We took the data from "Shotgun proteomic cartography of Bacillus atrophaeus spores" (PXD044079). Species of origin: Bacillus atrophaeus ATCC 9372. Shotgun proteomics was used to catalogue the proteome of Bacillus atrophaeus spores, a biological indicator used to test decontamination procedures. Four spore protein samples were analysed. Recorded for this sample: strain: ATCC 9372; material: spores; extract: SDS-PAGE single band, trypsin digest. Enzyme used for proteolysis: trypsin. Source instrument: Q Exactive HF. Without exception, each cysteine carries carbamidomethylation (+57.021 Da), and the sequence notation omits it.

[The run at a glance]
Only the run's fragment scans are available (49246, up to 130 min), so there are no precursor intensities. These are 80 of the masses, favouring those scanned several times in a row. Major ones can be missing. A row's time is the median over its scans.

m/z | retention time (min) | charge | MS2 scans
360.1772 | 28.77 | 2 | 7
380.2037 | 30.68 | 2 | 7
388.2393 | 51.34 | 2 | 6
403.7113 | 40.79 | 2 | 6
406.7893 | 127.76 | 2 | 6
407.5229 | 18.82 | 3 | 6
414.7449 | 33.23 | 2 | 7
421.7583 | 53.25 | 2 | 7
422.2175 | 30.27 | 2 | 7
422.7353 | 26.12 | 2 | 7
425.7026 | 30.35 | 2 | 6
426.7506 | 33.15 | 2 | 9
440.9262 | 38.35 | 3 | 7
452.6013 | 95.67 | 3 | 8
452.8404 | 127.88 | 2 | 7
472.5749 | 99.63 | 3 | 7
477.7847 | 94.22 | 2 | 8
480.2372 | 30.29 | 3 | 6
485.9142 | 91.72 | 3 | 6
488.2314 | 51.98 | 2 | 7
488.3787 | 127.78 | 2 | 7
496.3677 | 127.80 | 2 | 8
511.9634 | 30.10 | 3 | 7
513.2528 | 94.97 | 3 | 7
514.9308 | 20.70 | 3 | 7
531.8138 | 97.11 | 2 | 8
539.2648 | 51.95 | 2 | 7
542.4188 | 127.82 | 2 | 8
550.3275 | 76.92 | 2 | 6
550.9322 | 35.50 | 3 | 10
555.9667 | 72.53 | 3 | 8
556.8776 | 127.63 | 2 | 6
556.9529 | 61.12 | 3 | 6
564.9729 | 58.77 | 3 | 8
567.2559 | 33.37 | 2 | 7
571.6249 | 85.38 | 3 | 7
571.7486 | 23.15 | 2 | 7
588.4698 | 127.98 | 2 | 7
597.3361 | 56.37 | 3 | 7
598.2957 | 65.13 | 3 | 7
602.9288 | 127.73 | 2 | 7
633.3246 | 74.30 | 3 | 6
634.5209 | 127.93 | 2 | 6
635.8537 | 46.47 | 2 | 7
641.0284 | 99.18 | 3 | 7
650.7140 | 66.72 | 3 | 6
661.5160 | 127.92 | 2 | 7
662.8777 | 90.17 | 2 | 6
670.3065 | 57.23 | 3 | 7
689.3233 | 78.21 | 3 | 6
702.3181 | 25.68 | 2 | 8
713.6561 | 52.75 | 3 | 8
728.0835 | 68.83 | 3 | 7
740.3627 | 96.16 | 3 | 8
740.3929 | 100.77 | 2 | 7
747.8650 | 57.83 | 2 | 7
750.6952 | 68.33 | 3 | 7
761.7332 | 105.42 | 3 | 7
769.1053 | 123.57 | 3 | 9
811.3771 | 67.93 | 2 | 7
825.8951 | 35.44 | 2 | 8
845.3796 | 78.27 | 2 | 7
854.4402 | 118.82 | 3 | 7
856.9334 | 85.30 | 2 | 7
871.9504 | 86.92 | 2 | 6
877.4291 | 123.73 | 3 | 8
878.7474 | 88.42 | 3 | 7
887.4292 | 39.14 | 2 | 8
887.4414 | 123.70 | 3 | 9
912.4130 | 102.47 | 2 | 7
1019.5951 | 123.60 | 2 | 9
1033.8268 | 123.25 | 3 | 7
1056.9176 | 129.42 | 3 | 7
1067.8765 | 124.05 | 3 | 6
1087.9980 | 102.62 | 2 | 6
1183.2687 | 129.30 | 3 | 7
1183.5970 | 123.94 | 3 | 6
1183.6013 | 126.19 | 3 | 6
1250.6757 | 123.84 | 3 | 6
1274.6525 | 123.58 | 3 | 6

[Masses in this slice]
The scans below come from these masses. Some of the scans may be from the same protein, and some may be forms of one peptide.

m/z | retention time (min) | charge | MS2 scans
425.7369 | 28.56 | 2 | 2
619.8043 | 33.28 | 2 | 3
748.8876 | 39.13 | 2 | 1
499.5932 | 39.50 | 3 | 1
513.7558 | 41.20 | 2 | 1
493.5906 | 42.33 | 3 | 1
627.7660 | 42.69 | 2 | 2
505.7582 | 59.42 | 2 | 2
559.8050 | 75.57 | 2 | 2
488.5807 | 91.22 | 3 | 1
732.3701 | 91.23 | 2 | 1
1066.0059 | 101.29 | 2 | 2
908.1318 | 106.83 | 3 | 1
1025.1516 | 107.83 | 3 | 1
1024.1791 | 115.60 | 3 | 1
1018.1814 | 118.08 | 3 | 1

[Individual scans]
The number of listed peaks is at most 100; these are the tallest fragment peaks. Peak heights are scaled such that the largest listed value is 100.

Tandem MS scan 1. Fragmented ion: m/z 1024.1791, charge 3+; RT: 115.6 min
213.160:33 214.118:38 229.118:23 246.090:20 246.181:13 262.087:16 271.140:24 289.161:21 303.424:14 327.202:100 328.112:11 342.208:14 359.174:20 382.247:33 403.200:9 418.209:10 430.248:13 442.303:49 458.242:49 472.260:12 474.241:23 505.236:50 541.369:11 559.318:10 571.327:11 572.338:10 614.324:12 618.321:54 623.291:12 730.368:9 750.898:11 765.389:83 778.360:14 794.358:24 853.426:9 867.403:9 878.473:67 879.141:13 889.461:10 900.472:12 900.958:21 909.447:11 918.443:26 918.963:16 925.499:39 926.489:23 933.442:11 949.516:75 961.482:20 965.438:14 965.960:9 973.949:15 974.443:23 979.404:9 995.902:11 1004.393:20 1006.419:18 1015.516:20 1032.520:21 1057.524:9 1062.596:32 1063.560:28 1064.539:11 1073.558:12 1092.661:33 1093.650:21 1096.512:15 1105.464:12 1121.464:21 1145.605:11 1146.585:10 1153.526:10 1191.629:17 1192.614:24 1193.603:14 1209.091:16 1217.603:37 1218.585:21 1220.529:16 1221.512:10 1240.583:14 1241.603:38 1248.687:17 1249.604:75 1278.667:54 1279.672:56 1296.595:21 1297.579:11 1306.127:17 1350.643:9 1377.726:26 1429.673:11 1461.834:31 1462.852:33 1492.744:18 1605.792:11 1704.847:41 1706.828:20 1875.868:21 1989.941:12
Ion assignments:
289.161 → y2
418.209 → y3
505.236 → y4
618.321 → y5
765.389 → y6
878.473 → y7
949.516 → y8
1062.596 → y9
1191.629 → y10
1278.667 → y11
1377.726 → y12
1492.744 → y13
1704.847 → y15
1249.604 → y22²⁺
1306.127 → y23²⁺
213.160 → b2
327.202 → b3
458.242 → b4
571.327 → b5
1193.603 → b10
1240.583 → y22-H2O²⁺
1217.603 → b22-NH3²⁺
430.248 → a4
214.118 → internal VN
246.090 → internal NM
328.112 → internal PDD
359.174 → internal NMI
1279.672 → y11 13C
Proposed sequence: LVNMIPM[+15.9949]QHLGNPDDVSELALFLSENR with an M+2 precursor [very strong]

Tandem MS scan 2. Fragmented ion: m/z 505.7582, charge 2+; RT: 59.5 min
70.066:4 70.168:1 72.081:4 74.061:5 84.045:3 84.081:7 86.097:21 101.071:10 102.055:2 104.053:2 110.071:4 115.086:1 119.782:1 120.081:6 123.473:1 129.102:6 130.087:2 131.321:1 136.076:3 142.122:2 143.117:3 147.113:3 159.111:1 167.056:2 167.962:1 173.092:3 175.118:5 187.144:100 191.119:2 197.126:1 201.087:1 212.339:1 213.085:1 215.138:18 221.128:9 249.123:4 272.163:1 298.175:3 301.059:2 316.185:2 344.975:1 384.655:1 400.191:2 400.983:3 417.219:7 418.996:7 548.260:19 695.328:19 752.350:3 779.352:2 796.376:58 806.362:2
Ion assignments:
175.118 → y1
417.219 → y3
548.260 → y4
695.328 → y5
796.376 → y6
215.138 → b2
316.185 → b3
400.191 → y3-NH3
779.352 → y6-NH3
197.126 → b2-H2O
298.175 → b3-H2O
74.061 → a1
187.144 → a2
221.128 → internal TF-CO
249.123 → internal TF
84.045 → imm(Q-NH3)
86.097 → imm(L/I)
101.071 → imm(Q)
104.053 → imm(M)
120.081 → imm(F)
Proposed sequence: TITFMNQR [very strong]

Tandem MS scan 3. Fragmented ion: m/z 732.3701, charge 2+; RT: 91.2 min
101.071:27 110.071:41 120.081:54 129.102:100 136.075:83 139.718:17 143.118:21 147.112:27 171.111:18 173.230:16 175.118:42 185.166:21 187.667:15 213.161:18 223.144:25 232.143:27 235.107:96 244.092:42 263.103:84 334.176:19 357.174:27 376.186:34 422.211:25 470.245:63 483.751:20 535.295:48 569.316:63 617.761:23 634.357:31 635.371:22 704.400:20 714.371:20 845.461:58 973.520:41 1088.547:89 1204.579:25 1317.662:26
Ion assignments:
175.118 → y1
232.143 → y2
470.245 → y4
569.316 → y5
845.461 → y7
973.520 → y8
1088.547 → y9
263.103 → b2
376.186 → b3
714.371 → y6-H2O
235.107 → a2
244.092 → internal DQ
357.174 → internal IDQ
101.071 → imm(Q)
110.071 → imm(H)
120.081 → imm(F)
136.075 → imm(Y)
Proposed sequence: DFIDQIYVTHGR [very strong]

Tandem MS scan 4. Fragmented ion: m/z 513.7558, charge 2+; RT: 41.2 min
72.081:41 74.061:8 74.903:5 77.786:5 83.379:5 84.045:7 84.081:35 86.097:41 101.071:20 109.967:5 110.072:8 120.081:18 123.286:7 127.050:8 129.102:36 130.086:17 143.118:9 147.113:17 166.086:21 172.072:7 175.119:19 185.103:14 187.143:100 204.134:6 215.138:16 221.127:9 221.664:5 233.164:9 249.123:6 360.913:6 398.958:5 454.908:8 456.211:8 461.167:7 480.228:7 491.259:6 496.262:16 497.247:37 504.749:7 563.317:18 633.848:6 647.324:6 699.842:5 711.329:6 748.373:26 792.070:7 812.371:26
Compared with scan 2, this peptide measures about 16.00 Da heavier. Shared peaks include scan 2's b2 and y1. Moved by the same mass: that scan's y5 to 711.329, y6 to 812.371.
Ion assignments:
175.119 → y1
711.329 → y5
812.371 → y6
215.138 → b2
647.324 → y5-CH4SO
748.373 → y6-CH4SO
74.061 → a1
187.143 → a2
504.749 → parent-H2O²⁺
84.045 → imm(Q-NH3)
86.097 → imm(L/I)
101.071 → imm(Q)
120.081 → imm(F)
Proposed sequence: TITFM[+15.9949]NQR [strong]

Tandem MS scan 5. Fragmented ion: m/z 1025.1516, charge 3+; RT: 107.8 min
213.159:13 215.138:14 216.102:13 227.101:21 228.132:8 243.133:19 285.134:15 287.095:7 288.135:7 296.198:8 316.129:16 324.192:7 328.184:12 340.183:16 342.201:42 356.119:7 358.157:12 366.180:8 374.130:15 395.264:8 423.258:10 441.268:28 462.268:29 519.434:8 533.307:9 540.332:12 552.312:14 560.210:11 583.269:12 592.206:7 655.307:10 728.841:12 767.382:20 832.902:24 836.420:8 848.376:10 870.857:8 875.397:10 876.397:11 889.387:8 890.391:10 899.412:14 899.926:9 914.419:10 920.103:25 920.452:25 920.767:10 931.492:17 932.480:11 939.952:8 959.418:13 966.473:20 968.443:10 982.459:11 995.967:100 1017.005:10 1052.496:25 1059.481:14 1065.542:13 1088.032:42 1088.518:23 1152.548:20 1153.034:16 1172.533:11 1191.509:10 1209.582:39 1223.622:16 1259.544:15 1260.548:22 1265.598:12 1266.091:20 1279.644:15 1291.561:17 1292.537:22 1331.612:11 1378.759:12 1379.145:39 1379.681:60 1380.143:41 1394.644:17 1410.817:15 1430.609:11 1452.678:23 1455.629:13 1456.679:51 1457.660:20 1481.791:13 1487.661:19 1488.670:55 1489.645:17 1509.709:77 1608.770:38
Ion assignments: nothing assigned
Proposed sequence: unidentified

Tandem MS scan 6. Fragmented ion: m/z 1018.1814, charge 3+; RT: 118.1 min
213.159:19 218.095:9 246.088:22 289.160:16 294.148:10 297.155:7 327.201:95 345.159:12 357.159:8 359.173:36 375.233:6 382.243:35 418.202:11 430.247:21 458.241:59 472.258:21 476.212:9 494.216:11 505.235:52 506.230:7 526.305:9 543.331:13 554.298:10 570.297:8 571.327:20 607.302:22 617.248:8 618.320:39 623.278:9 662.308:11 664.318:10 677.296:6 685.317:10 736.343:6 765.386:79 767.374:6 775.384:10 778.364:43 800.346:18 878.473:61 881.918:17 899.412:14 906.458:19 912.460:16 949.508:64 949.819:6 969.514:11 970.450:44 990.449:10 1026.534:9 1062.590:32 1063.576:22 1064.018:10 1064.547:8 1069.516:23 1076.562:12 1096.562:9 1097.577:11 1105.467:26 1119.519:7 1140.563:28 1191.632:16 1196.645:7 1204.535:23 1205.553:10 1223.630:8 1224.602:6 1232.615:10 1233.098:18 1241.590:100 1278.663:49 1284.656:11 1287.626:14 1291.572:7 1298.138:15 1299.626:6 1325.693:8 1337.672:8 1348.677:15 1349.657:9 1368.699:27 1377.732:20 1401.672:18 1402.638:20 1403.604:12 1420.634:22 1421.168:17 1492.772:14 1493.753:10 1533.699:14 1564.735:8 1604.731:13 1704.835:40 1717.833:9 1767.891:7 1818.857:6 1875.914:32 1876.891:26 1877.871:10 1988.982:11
Ion assignments:
289.160 → y2
418.202 → y3
505.235 → y4
618.320 → y5
765.386 → y6
878.473 → y7
949.508 → y8
1062.590 → y9
1191.632 → y10
1278.663 → y11
1377.732 → y12
1492.772 → y13
1704.835 → y15
1875.914 → y17
1988.982 → y18
1241.590 → y22²⁺
1298.138 → y23²⁺
213.159 → b2
327.201 → b3
458.241 → b4
571.327 → b5
1348.677 → b12
1233.098 → y22-NH3²⁺
554.298 → b5-NH3
430.247 → a4
543.331 → a5
218.095 → internal NM-CO
246.088 → internal NM
345.159 → internal VNM
357.159 → internal PMQ
359.173 → internal NMI
494.216 → internal PMQH
607.302 → internal PMQHL
664.318 → internal PMQHLG
Proposed sequence: LVNMIPMQHLGNPDDVSELALFLSENR [very strong]

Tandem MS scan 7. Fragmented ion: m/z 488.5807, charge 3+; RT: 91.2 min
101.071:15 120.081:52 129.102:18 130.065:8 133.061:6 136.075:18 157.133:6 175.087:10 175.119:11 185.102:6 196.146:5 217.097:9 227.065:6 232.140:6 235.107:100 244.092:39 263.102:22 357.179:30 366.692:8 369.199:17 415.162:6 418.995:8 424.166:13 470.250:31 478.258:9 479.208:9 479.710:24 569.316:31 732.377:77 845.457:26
Same neutral mass as scan 3, at another charge and at about the same time. Recurring here: scan 3's b2, y1, y2, y4, y5 and y7.
Ion assignments:
175.119 → y1
232.140 → y2
369.199 → y3
185.102 → y3²⁺
470.250 → y4
569.316 → y5
732.377 → y6
366.692 → y6²⁺
845.457 → y7
263.102 → b2
478.258 → y8-H2O²⁺
235.107 → a2
244.092 → internal DQ
101.071 → imm(Q)
120.081 → imm(F)
136.075 → imm(Y)
Proposed sequence: DFIDQIYVTHGR [very strong]

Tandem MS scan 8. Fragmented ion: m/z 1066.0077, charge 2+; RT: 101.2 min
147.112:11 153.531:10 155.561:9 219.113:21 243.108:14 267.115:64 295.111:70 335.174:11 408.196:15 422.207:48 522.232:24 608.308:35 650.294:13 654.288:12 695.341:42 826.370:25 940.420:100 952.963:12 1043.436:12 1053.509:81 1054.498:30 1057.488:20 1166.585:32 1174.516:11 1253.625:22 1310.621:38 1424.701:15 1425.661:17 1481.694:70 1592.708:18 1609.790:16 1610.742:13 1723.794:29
Ion assignments:
147.112 → y1
335.174 → y3
422.207 → y4
608.308 → y6
695.341 → y7
826.370 → y8
940.420 → y9
1053.509 → y10
1166.585 → y11
1253.625 → y12
1310.621 → y13
1424.701 → y14
1481.694 → y15
1609.790 → y16
1723.794 → y17
295.111 → b2
408.196 → b3
522.232 → b4
650.294 → b5
1610.742 → b15
1592.708 → b15-H2O
267.115 → a2
1057.488 → parent-NH3²⁺
243.108 → internal NQ
Proposed sequence: YMINQGNGSIINMSSVSGMK [very strong]

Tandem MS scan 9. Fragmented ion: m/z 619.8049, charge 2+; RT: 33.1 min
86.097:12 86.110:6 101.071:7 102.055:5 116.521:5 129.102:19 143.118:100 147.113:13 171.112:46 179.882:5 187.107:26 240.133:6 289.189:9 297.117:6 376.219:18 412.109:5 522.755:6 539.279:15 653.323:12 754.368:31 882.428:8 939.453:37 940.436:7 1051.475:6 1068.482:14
Ion assignments:
147.113 → y1
289.189 → y3
376.219 → y4
539.279 → y5
653.323 → y6
754.368 → y7
882.428 → y8
939.453 → y9
1068.482 → y10
171.112 → b2
129.102 → y1-H2O
1051.475 → y10-NH3
143.118 → a2
86.097 → imm(L/I)
101.071 → imm(Q)
102.055 → imm(E)
Proposed sequence: GIEGQTNYSAAK [very strong]

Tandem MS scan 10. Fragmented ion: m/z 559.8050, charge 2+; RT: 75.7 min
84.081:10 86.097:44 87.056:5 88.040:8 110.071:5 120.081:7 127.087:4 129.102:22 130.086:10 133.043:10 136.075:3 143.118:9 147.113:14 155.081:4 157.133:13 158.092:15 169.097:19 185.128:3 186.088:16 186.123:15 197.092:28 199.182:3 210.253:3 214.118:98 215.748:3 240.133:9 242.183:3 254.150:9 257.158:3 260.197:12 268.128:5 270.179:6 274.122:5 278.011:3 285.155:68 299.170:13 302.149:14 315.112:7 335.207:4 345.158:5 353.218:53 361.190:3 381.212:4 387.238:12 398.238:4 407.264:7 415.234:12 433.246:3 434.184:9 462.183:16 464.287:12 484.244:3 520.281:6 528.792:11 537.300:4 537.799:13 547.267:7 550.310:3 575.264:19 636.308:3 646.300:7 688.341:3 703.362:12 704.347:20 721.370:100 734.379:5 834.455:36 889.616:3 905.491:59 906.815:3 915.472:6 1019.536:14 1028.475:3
Ion assignments:
147.113 → y1
260.197 → y2
407.264 → y3
464.287 → y4
721.370 → y6
361.190 → y6²⁺
834.455 → y7
905.491 → y8
1019.536 → y9
214.118 → b2
285.155 → b3
398.238 → b4
129.102 → y1-H2O
130.086 → y1-NH3
704.347 → y6-NH3
197.092 → b2-NH3
268.128 → b3-NH3
381.212 → b4-NH3
186.123 → a2
257.158 → a3
127.087 → internal PG-CO
155.081 → internal PG
157.133 → internal AI-CO
158.092 → internal NA-CO
185.128 → internal AI
186.088 → internal NA
274.122 → internal IC
299.170 → internal NAI
302.149 → internal PGF
315.112 → internal CPG
345.158 → internal AIC
415.234 → internal PGFI
462.183 → internal CPGF
84.081 → imm(K-NH3)
86.097 → imm(L/I)
87.056 → imm(N)
120.081 → imm(F)
133.043 → imm(C(cam))
Proposed sequence: VNAICPGFIK [very strong]

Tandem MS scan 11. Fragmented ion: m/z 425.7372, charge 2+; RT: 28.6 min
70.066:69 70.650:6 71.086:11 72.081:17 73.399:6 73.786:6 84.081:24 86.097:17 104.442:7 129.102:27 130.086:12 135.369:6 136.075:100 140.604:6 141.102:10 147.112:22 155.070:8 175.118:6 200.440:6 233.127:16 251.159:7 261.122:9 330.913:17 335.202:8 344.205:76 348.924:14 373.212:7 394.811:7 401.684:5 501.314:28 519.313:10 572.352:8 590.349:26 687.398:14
Ion assignments:
147.112 → y1
519.313 → y5
590.349 → y6
687.398 → y7
344.205 → y7²⁺
261.122 → b2
129.102 → y1-H2O
130.086 → y1-NH3
335.202 → y7-H2O²⁺
233.127 → a2
70.066 → imm(P)
72.081 → imm(V)
84.081 → imm(K-NH3)
136.075 → imm(Y)
Proposed sequence: YPATTAVK [strong]

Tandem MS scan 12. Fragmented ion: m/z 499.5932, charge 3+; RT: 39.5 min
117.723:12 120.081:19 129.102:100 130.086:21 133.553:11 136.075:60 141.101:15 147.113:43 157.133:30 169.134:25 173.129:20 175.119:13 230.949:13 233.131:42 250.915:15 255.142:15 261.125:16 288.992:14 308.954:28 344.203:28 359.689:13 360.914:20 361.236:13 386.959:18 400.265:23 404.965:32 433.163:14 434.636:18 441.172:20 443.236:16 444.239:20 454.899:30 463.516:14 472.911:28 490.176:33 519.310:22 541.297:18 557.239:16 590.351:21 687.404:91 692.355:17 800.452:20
Compared with scan 11, this peptide measures about 646.30 Da heavier. Recurring here: that scan's y1, y5, y6, y7 and y7²⁺.
Ion assignments:
147.113 → y1
519.310 → y5
590.351 → y6
687.404 → y7
344.203 → y7²⁺
261.125 → b2
129.102 → y1-H2O
130.086 → y1-NH3
233.131 → a2
541.297 → internal PATTAV
136.075 → imm(Y)
Proposed sequence: M[+15.9949]IEEKYPATTAVK [strong]

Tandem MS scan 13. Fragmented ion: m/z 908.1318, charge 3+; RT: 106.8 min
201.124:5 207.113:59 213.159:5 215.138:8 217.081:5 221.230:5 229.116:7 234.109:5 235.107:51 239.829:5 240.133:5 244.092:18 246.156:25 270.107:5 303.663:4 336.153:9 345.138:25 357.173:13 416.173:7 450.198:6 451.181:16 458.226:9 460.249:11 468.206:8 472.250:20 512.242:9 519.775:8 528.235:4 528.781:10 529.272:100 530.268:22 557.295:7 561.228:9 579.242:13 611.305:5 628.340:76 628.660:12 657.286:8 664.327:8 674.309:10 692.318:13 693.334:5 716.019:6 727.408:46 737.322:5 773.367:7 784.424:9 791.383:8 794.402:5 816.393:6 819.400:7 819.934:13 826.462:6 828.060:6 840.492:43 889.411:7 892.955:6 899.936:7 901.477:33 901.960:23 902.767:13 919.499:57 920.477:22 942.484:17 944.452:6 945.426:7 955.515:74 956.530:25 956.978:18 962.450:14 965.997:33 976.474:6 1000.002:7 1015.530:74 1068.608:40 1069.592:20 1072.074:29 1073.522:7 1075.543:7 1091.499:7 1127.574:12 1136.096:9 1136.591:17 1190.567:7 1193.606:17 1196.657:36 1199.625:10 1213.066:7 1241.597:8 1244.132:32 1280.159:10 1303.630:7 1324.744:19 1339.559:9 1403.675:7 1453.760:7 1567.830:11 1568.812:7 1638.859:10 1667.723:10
Ion assignments: nothing assigned
Proposed sequence: unidentified
Seems to contain ions of: YATDQIVEYANEKQIDLVVGPEAR, 3+, precursor 907.80. Ions: b2 235.107, y2 246.156, b3 336.153, b4 451.181, y4 472.250, y5 529.272, b5 579.242, y6 628.340, y7 727.408, y8 840.492, y9 955.515, y10 1068.608, y11 1196.657

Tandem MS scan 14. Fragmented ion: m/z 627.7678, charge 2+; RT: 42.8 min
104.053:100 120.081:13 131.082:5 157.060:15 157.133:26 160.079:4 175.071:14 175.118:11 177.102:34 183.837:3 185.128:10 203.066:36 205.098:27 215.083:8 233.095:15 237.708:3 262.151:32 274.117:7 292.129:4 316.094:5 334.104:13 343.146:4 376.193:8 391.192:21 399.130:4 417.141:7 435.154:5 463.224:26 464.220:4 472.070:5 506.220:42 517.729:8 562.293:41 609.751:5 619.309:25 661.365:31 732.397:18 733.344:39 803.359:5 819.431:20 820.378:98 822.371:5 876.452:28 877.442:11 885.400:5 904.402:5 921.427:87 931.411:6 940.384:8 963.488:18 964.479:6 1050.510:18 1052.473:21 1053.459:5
Ion assignments:
175.118 → y1
262.151 → y2
391.192 → y3
506.220 → y4
619.309 → y5
733.344 → y6
820.378 → y7
921.427 → y8
1052.473 → y9
203.066 → b2
334.104 → b3
435.154 → b4
803.359 → y7-NH3
904.402 → y8-NH3
517.729 → y9-H2O²⁺
316.094 → b3-H2O
417.141 → b4-H2O
175.071 → a2
215.083 → internal MT-H2O
233.095 → internal MT
104.053 → imm(M)
Proposed sequence: SDMTSNLDESR [very strong]

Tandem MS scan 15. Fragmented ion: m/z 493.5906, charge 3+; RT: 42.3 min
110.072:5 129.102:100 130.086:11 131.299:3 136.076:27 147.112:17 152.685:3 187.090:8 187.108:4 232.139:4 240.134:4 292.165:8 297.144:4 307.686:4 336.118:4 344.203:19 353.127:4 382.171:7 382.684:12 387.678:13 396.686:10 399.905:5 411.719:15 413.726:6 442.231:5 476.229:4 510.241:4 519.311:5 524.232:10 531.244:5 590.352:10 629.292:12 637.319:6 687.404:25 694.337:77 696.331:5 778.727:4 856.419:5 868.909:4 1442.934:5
Ion assignments:
147.112 → y1
519.311 → y5
590.352 → y6
687.404 → y7
344.203 → y7²⁺
629.292 → b5
396.686 → b6²⁺
531.244 → b9²⁺
129.102 → y1-H2O
130.086 → y1-NH3
387.678 → b6-H2O²⁺
442.231 → internal PATTA
136.076 → imm(Y)
Proposed sequence: M[+15.9949]IE[-18.0106]EKYPATTAVK [weak]; alternatively M[+15.9949]IEE[-18.0106]KYPATTAVK [weak]
The site of the modification is ambiguous.

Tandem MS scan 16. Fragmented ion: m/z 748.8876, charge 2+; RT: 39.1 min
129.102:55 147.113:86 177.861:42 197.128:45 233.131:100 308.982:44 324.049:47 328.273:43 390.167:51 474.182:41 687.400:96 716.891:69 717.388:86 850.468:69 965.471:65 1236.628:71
Relative to scan 11, the neutral mass is about 646.30 Da heavier. Recurring here: scan 11's y1 and y7. Moved by the same mass: scan 11's y6 to 1236.628 (y11 here).
Ion assignments:
147.113 → y1
687.400 → y7
850.468 → y8
1236.628 → y11
390.167 → b3
129.102 → y1-H2O
197.128 → b2-CH4SO
233.131 → a2
Proposed sequence: M[+15.9949]IEEKYPATTAVK [strong]

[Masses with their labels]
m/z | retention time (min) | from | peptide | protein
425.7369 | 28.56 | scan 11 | YPATTAVK | 3-oxoacyl-(Acyl-carrier-protein) reductase (A0ABM5LTX5)
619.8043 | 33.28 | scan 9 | GIEGQTNYSAAK | 3-oxoacyl-(Acyl-carrier-protein) reductase (A0ABM5LTX5)
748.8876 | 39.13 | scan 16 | M[+15.9949]IEEKYPATTAVK | 3-oxoacyl-(Acyl-carrier-protein) reductase (A0ABM5LTX5)
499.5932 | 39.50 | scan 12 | M[+15.9949]IEEKYPATTAVK | 3-oxoacyl-(Acyl-carrier-protein) reductase (A0ABM5LTX5)
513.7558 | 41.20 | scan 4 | TITFM[+15.9949]NQR | 3-oxoacyl-(Acyl-carrier-protein) reductase (A0ABM5LTX5)
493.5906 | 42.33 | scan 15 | M[+15.9949]IE[-18.0106]EKYPATTAVK (site uncertain) | 3-oxoacyl-(Acyl-carrier-protein) reductase (A0ABM5LTX5)
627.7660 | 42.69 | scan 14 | SDMTSNLDESR | 3-oxoacyl-(Acyl-carrier-protein) reductase (A0ABM5LTX5)
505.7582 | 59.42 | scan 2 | TITFMNQR | 3-oxoacyl-(Acyl-carrier-protein) reductase (A0ABM5LTX5)
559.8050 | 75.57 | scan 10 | VNAICPGFIK | 3-oxoacyl-(Acyl-carrier-protein) reductase (A0ABM5LTX5)
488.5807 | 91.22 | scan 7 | DFIDQIYVTHGR | 3-oxoacyl-(Acyl-carrier-protein) reductase (A0ABM5LTX5)
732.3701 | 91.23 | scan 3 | DFIDQIYVTHGR | 3-oxoacyl-(Acyl-carrier-protein) reductase (A0ABM5LTX5)
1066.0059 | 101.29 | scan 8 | YMINQGNGSIINMSSVSGMK | 3-oxoacyl-(Acyl-carrier-protein) reductase (A0ABM5LTX5)
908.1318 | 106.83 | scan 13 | not assigned | -
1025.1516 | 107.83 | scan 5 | not assigned | -
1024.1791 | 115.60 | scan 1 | LVNMIPM[+15.9949]QHLGNPDDVSELALFLSENR with an M+2 precursor | 3-oxoacyl-(Acyl-carrier-protein) reductase (A0ABM5LTX5)
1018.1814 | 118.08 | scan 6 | LVNMIPMQHLGNPDDVSELALFLSENR | 3-oxoacyl-(Acyl-carrier-protein) reductase (A0ABM5LTX5)

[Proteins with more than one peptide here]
- Scans 1, 2, 3, 4, 6, 7, 8, 9, 10, 11, 12, 14, 15 and 16: 9 peptides of 3-oxoacyl-(Acyl-carrier-protein) reductase (BATR1942_00935, A0ABM5LTX5). These scans cover residues 42-54, 65-76, 91-98, 121-152 and 173-220 of its 237 residues.